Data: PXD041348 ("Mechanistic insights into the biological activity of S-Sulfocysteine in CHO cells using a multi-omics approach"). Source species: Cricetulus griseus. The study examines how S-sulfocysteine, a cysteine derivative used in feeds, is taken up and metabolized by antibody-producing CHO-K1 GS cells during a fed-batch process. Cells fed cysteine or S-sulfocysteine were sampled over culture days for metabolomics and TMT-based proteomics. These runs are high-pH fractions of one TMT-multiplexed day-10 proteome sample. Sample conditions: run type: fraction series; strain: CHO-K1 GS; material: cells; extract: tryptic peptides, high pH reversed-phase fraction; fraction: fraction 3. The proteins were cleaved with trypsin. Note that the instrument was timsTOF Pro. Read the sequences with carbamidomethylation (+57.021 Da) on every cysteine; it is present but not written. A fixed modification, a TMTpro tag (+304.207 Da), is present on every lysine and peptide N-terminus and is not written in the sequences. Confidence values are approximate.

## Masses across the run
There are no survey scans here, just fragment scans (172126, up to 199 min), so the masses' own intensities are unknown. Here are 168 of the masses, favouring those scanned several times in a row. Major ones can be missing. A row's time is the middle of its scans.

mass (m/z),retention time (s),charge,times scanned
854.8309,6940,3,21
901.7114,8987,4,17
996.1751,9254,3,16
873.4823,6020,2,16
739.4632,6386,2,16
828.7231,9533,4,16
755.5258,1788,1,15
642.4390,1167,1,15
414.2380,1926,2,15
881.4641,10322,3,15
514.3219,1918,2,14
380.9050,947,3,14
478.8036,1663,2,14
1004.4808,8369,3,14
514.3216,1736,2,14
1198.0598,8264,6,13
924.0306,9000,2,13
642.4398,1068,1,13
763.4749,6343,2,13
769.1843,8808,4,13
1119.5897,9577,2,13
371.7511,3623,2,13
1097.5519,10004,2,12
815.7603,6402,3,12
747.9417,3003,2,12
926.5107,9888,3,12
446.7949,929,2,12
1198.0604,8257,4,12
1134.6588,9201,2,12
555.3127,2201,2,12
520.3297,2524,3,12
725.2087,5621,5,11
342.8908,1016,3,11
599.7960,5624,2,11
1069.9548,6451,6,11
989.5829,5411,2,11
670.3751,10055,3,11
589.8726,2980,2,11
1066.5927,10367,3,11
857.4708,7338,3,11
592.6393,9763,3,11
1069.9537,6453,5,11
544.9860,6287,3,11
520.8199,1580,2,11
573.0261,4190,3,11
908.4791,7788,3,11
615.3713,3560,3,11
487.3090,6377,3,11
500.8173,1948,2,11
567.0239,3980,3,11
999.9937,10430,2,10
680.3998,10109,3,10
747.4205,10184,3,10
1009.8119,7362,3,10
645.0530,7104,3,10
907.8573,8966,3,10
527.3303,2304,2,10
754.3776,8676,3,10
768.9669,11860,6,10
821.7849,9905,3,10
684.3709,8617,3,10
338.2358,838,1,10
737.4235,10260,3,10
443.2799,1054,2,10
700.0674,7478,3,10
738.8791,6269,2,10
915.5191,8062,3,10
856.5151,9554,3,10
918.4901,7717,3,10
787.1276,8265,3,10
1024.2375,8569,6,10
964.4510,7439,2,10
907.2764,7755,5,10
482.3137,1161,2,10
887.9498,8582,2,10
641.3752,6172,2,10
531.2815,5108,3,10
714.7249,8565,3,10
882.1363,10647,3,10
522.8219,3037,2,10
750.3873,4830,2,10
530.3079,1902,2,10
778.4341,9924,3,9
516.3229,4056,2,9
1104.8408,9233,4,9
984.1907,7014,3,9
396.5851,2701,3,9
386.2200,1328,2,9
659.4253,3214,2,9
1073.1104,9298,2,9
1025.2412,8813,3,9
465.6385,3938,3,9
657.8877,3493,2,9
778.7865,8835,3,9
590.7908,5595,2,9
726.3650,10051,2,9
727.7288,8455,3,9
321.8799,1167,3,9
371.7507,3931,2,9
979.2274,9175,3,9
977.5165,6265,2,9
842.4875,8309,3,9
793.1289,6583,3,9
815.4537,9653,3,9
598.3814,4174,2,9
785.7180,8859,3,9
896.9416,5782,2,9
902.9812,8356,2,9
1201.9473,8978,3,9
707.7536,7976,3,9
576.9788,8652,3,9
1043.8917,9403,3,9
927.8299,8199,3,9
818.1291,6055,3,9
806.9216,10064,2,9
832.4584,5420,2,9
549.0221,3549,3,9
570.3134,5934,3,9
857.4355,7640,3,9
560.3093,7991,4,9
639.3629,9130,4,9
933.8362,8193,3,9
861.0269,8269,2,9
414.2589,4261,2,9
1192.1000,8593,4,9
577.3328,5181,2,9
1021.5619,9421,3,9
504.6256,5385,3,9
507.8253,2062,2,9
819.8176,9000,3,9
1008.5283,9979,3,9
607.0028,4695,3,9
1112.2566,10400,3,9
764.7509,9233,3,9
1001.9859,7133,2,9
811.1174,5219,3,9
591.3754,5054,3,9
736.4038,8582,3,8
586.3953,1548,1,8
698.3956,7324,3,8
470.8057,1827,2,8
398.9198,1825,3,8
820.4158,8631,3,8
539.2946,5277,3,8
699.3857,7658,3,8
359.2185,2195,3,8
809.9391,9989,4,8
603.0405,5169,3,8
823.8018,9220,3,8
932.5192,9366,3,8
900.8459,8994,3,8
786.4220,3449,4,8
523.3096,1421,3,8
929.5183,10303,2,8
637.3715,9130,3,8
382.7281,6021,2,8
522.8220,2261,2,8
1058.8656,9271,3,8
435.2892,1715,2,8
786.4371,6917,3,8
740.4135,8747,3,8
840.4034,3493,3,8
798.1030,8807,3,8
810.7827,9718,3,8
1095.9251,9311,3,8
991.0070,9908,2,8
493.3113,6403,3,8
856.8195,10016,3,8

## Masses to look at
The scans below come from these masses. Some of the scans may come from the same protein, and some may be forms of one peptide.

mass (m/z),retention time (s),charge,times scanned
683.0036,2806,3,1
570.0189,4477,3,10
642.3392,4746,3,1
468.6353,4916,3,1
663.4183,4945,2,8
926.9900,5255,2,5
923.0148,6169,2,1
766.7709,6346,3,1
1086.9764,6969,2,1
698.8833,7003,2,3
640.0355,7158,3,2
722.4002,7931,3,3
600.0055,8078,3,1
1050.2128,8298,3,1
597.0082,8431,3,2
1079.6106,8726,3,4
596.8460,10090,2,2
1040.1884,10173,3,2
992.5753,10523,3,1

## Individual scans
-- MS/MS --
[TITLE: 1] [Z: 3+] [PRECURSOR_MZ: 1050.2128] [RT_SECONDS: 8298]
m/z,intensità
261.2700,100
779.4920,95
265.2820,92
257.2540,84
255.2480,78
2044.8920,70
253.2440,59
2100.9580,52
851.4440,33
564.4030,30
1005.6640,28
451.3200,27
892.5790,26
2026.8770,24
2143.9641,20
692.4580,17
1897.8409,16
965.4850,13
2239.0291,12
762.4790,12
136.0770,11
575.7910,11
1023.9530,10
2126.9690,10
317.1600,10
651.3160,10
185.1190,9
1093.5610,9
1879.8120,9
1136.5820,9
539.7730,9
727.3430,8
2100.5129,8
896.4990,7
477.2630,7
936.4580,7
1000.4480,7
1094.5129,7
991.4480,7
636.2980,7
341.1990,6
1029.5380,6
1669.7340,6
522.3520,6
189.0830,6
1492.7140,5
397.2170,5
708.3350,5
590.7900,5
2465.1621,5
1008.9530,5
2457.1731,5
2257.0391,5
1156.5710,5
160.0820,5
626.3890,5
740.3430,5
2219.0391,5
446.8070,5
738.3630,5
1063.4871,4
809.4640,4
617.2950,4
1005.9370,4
Interpretation: GDSSSINQSADSGGTDNFVLISQLK
Estimated confidence: 99%
Source protein: Protein FAM76B (Fam76b, A0A3L7HQI8)
Fragment matches: 779.4920 y4, 2044.8920 b18, 851.4440 b6, 564.4030 y2, 1005.6640 y6, 451.3200 y1, 892.5790 y5, 2026.8770 b18-18, 2143.9641 b19, 692.4580 y3, 1897.8409 b17, 965.4850 b7, 2239.0291 b20-18, 762.4790 y4-17, 2126.9690 b19-17, 651.3160 b4, 1093.5610 b8, 1879.8120 b17-18, 477.2630 b2, 2457.1731 b22, 2257.0391 b20, 738.3630 b5

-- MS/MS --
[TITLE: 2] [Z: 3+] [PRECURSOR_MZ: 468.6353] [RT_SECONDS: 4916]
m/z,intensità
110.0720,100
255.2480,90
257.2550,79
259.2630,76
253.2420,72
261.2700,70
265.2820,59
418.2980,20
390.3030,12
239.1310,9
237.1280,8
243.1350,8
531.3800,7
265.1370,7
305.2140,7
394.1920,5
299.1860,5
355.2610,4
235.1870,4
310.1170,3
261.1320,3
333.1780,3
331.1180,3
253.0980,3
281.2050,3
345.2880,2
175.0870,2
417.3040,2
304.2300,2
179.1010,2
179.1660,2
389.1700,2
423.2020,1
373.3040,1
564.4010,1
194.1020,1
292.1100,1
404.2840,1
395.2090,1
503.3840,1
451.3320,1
Interpretation: unknown

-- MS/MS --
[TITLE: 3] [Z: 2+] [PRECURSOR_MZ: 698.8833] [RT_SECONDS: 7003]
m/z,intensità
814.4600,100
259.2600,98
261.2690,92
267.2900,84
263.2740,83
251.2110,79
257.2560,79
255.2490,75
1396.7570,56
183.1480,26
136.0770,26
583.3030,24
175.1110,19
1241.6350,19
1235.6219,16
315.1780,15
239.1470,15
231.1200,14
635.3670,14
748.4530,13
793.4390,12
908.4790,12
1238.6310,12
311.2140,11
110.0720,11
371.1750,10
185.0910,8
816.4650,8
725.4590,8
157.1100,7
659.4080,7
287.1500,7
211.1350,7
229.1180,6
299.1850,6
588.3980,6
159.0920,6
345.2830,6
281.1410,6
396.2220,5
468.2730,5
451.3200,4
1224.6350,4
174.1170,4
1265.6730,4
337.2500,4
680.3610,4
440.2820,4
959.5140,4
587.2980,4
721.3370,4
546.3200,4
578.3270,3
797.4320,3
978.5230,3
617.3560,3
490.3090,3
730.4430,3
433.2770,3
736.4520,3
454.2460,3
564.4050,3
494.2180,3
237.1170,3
Interpretation: YDPINAMLR
Estimated confidence: 99%
Source protein: Growth hormone-inducible transmembrane protein (Ghitm, G3HLR4)
Fragment matches: 814.4600 y7, 1396.7570 prec, 136.0770 imm(Y), 583.3030 b2, 793.4390 b4, 157.1100 y1-18, 468.2730 b1, 680.3610 b3, 440.2820 a1, 587.2980 y5-17, 797.4320 y7-17, 978.5230 b6
Probably co-isolated: GPSLQGDLAMSGDIK [z=3] - 451.3200 y1, 546.3200 b3, 564.4050 y2, 659.4080 b4, 736.4520 y4, 959.5140 b7

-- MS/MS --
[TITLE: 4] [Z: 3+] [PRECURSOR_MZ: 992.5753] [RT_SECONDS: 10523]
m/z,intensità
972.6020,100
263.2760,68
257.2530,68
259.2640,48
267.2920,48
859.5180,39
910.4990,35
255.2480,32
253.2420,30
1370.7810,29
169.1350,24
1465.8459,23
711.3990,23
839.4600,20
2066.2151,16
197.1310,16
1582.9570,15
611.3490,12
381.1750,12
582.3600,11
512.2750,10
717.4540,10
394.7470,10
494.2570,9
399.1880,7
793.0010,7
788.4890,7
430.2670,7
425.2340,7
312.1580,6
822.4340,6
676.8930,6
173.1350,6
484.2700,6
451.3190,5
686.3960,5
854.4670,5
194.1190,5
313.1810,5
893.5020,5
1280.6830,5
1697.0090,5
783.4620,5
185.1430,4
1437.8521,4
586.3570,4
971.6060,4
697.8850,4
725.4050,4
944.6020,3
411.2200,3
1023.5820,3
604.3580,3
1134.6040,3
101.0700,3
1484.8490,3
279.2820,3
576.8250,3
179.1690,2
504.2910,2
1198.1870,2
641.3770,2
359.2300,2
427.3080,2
Interpretation: VAELAALPVDSLVIEQLAQEMK
Estimated confidence: 99%
Source protein: SPG11, spatacsin vesicle trafficking associated (Spg11, A0A8C2M017)
Fragment matches: 972.6020 b7, 859.5180 b6, 910.4990 y5, 1370.7810 b11, 1465.8459 b12-18, 711.3990 y3, 839.4600 y4, 2066.2151 b17, 1582.9570 b13, 582.3600 y2, 512.2750 int(PVDSL), 717.4540 b4, 399.1880 int(PVDS), 788.4890 b5, 312.1580 int(PVD), 822.4340 y4-17, 451.3190 y1, 1280.6830 y8, 586.3570 b3-18, 1023.5820 y6, 604.3580 b3, 1134.6040 y7-17, 101.0700 imm(Q)

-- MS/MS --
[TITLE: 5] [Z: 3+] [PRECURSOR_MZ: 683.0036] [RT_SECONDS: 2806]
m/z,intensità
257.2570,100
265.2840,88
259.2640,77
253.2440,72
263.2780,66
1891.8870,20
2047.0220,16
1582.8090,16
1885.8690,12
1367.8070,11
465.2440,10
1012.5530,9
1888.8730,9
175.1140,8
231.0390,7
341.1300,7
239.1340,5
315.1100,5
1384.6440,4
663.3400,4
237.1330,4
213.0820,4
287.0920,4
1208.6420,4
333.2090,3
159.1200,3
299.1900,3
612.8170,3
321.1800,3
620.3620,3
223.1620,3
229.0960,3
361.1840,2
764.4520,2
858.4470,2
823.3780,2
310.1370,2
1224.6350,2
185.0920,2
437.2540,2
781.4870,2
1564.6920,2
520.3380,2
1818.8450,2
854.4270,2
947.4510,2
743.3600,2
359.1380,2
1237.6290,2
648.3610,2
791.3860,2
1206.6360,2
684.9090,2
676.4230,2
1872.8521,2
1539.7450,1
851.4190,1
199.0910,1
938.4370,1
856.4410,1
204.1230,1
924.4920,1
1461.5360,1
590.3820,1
Interpretation: CPTCPDACSSKR
Estimated confidence: 90%
Source protein: Integrin beta (Itgb5, A0A9J7FVW3)
Fragment matches: 465.2440 b1, 1012.5530 y6, 1384.6440 y9, 663.3400 b3, 612.8170 y8^2, 764.4520 y4-17, 823.3780 b4, 1224.6350 y8, 437.2540 a1, 781.4870 y4, 743.3600 y10^2, 1206.6360 y8-18, 924.4920 y5-17

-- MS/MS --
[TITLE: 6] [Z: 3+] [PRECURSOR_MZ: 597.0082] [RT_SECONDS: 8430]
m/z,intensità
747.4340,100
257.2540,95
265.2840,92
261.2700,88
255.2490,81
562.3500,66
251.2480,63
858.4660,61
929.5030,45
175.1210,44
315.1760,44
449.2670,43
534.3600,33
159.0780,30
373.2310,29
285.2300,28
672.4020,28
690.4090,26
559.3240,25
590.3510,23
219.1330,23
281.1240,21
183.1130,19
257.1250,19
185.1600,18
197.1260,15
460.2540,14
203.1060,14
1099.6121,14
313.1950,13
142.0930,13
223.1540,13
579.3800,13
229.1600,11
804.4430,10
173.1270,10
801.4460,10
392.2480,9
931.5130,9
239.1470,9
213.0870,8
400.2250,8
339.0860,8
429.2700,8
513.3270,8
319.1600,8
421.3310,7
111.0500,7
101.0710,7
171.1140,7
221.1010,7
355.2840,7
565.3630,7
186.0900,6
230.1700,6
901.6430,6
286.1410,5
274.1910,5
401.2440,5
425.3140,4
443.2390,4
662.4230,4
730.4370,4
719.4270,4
Interpretation: SGLQGLAGEIVGEVR
Estimated confidence: 99%
Source protein: Regulator of microtubule dynamics protein 3 (Rmdn3, A0A8C2MC83)
Fragment matches: 747.4340 b5, 562.3500 b3, 858.4660 y8, 929.5030 y9, 175.1210 y1, 449.2670 b2, 534.3600 a3, 672.4020 y6, 690.4090 b4, 559.3240 y5, 460.2540 y4, 1099.6121 y11, 801.4460 y7, 392.2480 b1, 101.0710 imm(Q), 286.1410 int(VGE), 274.1910 y2

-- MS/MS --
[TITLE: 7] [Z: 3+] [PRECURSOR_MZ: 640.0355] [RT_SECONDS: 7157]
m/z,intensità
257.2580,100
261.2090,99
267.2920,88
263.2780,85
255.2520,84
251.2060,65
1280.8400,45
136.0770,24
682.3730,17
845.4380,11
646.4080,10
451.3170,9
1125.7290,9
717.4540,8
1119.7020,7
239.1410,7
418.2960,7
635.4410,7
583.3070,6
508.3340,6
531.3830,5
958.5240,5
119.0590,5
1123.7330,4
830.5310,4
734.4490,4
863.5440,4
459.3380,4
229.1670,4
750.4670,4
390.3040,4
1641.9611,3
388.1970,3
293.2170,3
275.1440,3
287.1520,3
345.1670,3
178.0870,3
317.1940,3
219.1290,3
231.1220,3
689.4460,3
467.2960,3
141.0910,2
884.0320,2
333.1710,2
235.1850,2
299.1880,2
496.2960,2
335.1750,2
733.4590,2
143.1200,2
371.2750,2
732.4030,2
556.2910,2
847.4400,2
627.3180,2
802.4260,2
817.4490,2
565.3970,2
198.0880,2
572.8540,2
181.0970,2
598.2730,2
Interpretation: YDVYLINPQGK
Estimated confidence: 90%
Source protein: Methyl-CpG-binding protein 2 (H671_xg20248, A0A061HXX7)
Fragment matches: 136.0770 imm(Y), 682.3730 b3, 845.4380 b4, 451.3170 y1, 583.3070 b2, 958.5240 b5, 733.4590 y4

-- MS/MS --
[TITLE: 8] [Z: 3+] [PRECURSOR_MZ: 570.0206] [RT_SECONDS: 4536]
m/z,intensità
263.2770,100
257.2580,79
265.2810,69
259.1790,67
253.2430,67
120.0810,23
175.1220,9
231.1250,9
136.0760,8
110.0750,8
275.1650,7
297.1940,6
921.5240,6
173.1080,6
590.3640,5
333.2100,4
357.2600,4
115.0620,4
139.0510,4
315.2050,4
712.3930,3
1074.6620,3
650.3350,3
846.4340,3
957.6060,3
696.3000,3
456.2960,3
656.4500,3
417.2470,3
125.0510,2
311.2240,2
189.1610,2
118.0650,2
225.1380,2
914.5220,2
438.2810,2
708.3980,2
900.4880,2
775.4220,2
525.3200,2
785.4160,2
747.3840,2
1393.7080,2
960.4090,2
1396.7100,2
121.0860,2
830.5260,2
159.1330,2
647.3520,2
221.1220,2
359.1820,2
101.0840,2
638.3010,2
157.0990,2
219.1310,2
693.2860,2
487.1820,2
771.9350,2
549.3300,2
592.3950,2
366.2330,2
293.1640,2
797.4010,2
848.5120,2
Interpretation: unknown

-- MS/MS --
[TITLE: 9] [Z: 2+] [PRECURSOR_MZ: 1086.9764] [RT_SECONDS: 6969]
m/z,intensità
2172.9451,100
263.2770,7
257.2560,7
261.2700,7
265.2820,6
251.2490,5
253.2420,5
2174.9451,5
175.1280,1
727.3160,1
Interpretation: IYGPFCECDSFSCAR
Estimated confidence: 60%
Source protein: Integrin beta (Itgb5, A0A9J7FVW3), if the peptide is right
Fragment matches: 2172.9451 prec, 727.3160 y6

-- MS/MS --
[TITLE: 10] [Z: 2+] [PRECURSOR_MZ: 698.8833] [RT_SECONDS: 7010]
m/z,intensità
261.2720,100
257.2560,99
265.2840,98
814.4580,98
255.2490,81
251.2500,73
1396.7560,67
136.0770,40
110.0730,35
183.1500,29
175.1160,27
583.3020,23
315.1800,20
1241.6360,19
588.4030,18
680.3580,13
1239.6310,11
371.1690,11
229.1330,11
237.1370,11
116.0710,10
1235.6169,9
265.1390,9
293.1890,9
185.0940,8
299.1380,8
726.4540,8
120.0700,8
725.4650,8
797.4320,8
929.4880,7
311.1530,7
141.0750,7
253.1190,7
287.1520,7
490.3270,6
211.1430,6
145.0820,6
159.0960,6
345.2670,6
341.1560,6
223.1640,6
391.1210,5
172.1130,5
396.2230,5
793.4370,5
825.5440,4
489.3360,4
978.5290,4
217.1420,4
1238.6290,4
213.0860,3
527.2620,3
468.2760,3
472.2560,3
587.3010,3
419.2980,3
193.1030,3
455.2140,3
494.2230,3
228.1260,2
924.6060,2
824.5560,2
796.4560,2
Same precursor as scan 3 and at about the same time. Shared peaks include scan 3's b1, b2, b3, b4, b6 and y7.
Interpretation: YDPINAMLR
Estimated confidence: 99%
Source protein: Growth hormone-inducible transmembrane protein (Ghitm, G3HLR4)
Fragment matches: 814.4580 y7, 1396.7560 prec, 136.0770 imm(Y), 175.1160 y1, 583.3020 b2, 680.3580 b3, 797.4320 y7-17, 929.4880 y8, 396.2230 int(PINA), 793.4370 b4, 978.5290 b6, 527.2620 int(PINAM), 468.2760 b1, 587.3010 y5-17

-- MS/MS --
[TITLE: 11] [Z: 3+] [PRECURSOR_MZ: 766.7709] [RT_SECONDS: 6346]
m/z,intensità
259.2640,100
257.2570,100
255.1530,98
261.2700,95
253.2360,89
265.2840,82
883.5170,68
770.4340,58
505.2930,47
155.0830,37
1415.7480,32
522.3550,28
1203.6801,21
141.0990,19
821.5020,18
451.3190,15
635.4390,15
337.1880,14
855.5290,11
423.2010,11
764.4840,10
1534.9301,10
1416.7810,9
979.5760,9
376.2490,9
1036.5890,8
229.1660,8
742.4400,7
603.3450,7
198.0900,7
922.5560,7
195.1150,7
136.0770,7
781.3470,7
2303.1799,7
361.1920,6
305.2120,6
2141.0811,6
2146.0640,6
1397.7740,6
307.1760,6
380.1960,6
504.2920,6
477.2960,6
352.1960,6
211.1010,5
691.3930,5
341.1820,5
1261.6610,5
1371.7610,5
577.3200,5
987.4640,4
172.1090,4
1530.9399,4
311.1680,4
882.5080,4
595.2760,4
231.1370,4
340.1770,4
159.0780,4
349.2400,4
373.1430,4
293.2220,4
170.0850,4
Interpretation: AEPPALPGGPAGGTGELAK
Estimated confidence: 99%
Source protein: Endonuclease (Endog, A0A8C2N0M0)
Fragment matches: 883.5170 b6, 770.4340 b5, 505.2930 b2, 522.3550 y2, 821.5020 y5, 451.3190 y1, 635.4390 y3, 855.5290 a6, 764.4840 y4, 979.5760 y7, 376.2490 b1, 1036.5890 y8, 742.4400 a5, 922.5560 y6, 305.2120 cleaved tag, 1397.7740 y13-18, 477.2960 a2

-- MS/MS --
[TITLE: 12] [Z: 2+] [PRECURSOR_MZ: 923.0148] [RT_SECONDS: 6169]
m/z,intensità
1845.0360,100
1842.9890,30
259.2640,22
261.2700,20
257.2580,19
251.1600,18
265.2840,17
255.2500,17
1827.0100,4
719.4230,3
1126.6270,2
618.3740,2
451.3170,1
Interpretation: AEITPMYGVQK
Estimated confidence: 90%
Source protein: Growth hormone-inducible transmembrane protein (Ghitm, G3HLR4)
Fragment matches: 1845.0360 prec, 719.4230 b4, 1126.6270 y7, 618.3740 b3, 451.3170 y1

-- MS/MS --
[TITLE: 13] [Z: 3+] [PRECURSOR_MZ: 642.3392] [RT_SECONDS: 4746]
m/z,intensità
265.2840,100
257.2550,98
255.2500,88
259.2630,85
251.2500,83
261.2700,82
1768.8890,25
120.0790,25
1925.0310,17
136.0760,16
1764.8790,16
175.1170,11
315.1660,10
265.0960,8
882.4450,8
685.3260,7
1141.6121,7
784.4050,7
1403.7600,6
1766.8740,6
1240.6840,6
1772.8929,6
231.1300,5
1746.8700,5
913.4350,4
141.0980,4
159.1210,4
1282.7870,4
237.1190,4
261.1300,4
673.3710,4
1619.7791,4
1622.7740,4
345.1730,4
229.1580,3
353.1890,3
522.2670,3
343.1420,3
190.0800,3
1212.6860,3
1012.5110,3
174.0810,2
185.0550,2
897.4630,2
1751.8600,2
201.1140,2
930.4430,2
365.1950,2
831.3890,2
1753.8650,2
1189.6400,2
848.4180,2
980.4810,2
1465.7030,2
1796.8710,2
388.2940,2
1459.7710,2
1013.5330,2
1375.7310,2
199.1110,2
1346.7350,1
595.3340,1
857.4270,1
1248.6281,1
Interpretation: CDKEVYFAER
Estimated confidence: 90%
Source protein: a variant or close relative of Cysteine-rich protein 1 (H671_5g13726, A0A061I022)
Fragment matches: 120.0790 imm(F), 136.0760 imm(Y), 175.1170 y1, 685.3260 y5, 1141.6121 b4, 784.4050 y6, 1403.7600 b6, 1240.6840 b5, 913.4350 y7, 673.3710 y8^2, 522.2670 y4, 1212.6860 a5

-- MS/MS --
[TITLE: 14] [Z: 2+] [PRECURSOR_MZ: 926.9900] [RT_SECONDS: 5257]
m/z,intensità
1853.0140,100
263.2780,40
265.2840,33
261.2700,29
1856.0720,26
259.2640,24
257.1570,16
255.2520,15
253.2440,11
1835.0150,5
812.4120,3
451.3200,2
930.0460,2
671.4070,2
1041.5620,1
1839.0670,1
Interpretation: YETNPCIGYK
Estimated confidence: 90%
Source protein: Integrin beta (Itgb5, A0A9J7FVW3)
Fragment matches: 812.4120 b4, 451.3200 y1, 671.4070 y3, 1041.5620 y6

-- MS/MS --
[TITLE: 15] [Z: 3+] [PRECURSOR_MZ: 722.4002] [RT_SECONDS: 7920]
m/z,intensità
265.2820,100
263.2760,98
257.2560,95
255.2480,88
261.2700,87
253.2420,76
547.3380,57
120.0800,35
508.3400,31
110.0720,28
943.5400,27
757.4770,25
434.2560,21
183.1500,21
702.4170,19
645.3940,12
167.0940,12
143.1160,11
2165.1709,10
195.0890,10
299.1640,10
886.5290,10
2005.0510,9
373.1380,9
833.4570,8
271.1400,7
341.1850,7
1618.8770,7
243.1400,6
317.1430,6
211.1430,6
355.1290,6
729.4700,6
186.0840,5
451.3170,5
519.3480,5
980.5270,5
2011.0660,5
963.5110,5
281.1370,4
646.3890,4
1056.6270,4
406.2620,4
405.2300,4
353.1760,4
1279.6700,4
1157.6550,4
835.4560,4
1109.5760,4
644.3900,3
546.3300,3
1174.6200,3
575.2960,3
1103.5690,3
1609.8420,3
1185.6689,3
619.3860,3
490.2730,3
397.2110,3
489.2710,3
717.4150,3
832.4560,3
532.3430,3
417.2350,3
Interpretation: EIPIEGLEFMGHGK
Estimated confidence: 99%
Source protein: TP53-regulated inhibitor of apoptosis 1 (Triap1, A0A061I7N4)
Fragment matches: 547.3380 b2, 120.0800 imm(F), 508.3400 y2, 110.0720 imm(H), 943.5400 b6, 757.4770 b4, 434.2560 b1, 702.4170 y4, 645.3940 y3, 886.5290 b5, 833.4570 y5, 1618.8770 y12, 451.3170 y1, 519.3480 a2, 980.5270 y6, 963.5110 y6-17, 1056.6270 b7, 406.2620 a1, 1279.6700 y9, 1109.5760 y7, 644.3900 b3, 1185.6689 b8, 417.2350 y5^2

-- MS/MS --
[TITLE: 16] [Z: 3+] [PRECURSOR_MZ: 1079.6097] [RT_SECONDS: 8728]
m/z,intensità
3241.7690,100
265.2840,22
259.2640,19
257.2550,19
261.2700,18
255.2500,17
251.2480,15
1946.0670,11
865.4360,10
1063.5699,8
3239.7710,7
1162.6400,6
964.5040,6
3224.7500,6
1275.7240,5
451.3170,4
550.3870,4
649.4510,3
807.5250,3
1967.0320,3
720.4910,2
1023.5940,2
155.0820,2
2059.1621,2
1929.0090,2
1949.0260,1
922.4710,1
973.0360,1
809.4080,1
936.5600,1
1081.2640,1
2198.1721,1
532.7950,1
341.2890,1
Interpretation: unassigned

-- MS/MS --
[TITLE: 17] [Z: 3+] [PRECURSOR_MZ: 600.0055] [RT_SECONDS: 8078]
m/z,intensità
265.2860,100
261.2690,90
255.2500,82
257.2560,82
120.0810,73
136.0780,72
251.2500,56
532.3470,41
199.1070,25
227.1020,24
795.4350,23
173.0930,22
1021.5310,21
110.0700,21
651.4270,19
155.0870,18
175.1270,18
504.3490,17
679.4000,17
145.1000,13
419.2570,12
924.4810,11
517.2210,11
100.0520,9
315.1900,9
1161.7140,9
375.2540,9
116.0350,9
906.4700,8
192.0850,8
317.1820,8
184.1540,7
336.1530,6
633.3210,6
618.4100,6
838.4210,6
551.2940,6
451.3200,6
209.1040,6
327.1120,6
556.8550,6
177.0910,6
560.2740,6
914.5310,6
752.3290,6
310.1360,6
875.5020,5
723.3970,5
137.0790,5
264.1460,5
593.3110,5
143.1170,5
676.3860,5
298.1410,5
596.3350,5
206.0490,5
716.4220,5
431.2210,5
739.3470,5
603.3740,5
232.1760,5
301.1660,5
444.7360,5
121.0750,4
Interpretation: no confident match

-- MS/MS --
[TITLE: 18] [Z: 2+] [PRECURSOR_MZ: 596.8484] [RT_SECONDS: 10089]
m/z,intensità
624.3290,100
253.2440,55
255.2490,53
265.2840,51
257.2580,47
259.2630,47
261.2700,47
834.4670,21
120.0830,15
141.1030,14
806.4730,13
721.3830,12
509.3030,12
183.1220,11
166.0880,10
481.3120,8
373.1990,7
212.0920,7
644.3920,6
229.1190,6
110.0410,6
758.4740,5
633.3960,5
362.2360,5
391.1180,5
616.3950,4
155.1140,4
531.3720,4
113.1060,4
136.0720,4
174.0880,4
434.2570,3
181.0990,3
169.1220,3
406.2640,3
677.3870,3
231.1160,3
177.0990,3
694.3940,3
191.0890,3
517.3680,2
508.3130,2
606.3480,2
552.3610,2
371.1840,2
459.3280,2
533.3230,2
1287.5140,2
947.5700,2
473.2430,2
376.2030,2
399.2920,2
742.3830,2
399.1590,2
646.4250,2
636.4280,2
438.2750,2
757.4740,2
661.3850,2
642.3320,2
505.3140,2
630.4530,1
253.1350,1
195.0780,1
Interpretation: GFDPLLNL
Estimated confidence: 95%
Source protein: U6 snRNA-associated Sm-like protein LSm7 (Lsm7, G3HFB8)
Fragment matches: 624.3290 b3, 834.4670 b5, 120.0830 imm(F), 806.4730 a5, 721.3830 b4, 509.3030 b2, 481.3120 a2, 229.1190 y2-17, 362.2360 b1

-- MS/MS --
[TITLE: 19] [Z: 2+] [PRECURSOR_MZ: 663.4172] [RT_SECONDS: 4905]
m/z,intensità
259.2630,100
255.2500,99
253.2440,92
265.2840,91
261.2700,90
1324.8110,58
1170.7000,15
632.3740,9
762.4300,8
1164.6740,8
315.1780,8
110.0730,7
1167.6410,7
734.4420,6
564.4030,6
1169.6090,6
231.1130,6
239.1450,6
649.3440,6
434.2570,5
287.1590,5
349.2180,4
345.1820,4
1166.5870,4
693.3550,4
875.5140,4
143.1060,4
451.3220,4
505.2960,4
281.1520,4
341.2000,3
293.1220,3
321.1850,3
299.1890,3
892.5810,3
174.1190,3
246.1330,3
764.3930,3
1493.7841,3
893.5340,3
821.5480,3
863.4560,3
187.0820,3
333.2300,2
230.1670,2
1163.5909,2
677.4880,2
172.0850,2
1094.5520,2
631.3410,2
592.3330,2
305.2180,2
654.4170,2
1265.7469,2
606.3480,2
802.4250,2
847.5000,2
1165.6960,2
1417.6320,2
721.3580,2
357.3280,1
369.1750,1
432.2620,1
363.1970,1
Interpretation: EASGILK
Estimated confidence: 90%
Source protein: U6 snRNA-associated Sm-like protein LSm7 (Lsm7, G3HFB8)
Fragment matches: 762.4300 b5, 734.4420 a5, 564.4030 y2, 649.3440 b4, 434.2570 b1, 875.5140 b6, 451.3220 y1, 505.2960 b2, 892.5810 y6, 821.5480 y5, 677.4880 y3, 631.3410 b4-18, 592.3330 b3, 654.4170 prec-18^2
Probably co-isolated: CLDAVVSTR [z=2] - 363.1970 y3, 632.3740 y6, 693.3550 b3, 764.3930 b4, 863.4560 b5

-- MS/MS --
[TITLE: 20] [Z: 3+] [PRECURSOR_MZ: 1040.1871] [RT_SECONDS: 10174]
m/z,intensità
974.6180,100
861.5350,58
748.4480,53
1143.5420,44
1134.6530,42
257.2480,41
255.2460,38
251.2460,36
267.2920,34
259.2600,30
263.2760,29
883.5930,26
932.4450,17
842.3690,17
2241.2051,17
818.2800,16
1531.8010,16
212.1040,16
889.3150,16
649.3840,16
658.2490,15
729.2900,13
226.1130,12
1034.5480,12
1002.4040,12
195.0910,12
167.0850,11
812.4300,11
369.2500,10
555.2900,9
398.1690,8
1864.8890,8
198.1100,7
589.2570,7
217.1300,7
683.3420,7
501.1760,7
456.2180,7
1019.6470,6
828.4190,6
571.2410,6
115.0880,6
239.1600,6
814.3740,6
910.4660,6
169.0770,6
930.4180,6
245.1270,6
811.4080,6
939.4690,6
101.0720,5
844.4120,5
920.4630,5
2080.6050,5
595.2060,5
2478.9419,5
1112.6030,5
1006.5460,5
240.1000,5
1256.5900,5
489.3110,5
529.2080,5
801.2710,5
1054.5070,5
Interpretation: GTSVVLICPQDGMEAIPNPFVQQQDA
Estimated confidence: 90%
Source protein: U6 snRNA-associated Sm-like protein LSm7 (Lsm7, G3HFB8)
Fragment matches: 974.6180 b7, 861.5350 b6, 748.4480 b5, 1143.5420 y10, 1134.6530 b8, 932.4450 y8, 1531.8010 b12, 649.3840 b4, 658.2490 int(PQDGME), 555.2900 int(PNPFV), 398.1690 int(PQDG), 589.2570 y5, 501.1760 int(CPQD), 571.2410 y5-18, 101.0720 imm(Q), 529.2080 int(PQDGM)

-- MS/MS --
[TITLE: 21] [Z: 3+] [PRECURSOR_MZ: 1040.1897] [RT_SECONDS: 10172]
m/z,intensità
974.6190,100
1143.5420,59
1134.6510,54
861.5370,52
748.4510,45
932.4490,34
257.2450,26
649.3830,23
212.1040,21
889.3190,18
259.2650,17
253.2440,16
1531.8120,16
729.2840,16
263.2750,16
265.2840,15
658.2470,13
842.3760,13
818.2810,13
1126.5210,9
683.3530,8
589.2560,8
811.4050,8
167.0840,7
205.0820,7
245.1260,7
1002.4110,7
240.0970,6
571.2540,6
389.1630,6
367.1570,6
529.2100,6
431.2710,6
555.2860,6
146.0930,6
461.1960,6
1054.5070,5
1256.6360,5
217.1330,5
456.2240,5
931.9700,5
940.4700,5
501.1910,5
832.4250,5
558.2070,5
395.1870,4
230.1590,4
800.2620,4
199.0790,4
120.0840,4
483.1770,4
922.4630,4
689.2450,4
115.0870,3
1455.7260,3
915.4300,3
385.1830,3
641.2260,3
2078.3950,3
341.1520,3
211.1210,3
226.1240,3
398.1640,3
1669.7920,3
Same precursor as scan 20 and at about the same time. Recurring here: scan 20's b5, b6, b7, b8, b12, y5, y8 and y10.
Interpretation: GTSVVLICPQDGMEAIPNPFVQQQDA
Estimated confidence: 90%
Source protein: U6 snRNA-associated Sm-like protein LSm7 (Lsm7, G3HFB8)
Fragment matches: 974.6190 b7, 1143.5420 y10, 1134.6510 b8, 861.5370 b6, 748.4510 b5, 932.4490 y8, 649.3830 b4, 212.1040 int(PN), 1531.8120 b12, 658.2470 int(PQDGME), 1126.5210 y10-17, 683.3530 int(PNPFVQ), 589.2560 y5, 205.0820 y2, 245.1260 int(PF), 529.2100 int(PQDGM), 461.1960 y4, 1256.6360 y11, 217.1330 int(PF-28), 456.2240 int(PNPF), 385.1830 int(QQQ), 398.1640 int(PQDG)

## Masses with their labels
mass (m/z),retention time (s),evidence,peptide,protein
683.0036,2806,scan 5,CPTCPDACSSKR,Itgb5
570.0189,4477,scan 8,no label,-
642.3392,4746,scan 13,CDKEVYFAER,a variant or close relative of Cysteine-rich protein 1 (A0A061I022)
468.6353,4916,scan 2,no label,-
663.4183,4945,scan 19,EASGILK,Lsm7
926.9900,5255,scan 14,YETNPCIGYK,Itgb5
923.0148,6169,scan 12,AEITPMYGVQK,Ghitm
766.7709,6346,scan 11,AEPPALPGGPAGGTGELAK,Endog
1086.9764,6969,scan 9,IYGPFCECDSFSCAR (uncertain),"Itgb5, if the peptide is right"
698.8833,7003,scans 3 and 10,YDPINAMLR,Ghitm
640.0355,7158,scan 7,YDVYLINPQGK,Methyl-CpG-binding protein 2 (A0A061HXX7)
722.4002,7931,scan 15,EIPIEGLEFMGHGK,Triap1
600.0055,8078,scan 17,no label,-
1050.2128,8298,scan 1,GDSSSINQSADSGGTDNFVLISQLK,Fam76b
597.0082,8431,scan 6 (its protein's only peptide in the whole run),SGLQGLAGEIVGEVR,Rmdn3 (rests on one peptide)
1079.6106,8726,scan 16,no label,-
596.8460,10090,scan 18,GFDPLLNL,Lsm7
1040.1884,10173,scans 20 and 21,GTSVVLICPQDGMEAIPNPFVQQQDA,Lsm7
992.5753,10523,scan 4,VAELAALPVDSLVIEQLAQEMK,Spg11

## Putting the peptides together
- Scans 3, 10 and 12: 2 peptides of Growth hormone-inducible transmembrane protein (Ghitm, G3HLR4). These scans cover residues 302-321 of its 345 residues.
- Scans 5 and 14: 2 peptides of Integrin beta (Itgb5, A0A9J7FVW3). These scans cover residues 220-229 and 651-662 of its 827 residues. Scan 9 may belong here too.
- Scans 18, 19, 20 and 21: 3 peptides of U6 snRNA-associated Sm-like protein LSm7 (Lsm7, G3HFB8). These scans cover residues 33-47 and 79-104 of its 104 residues.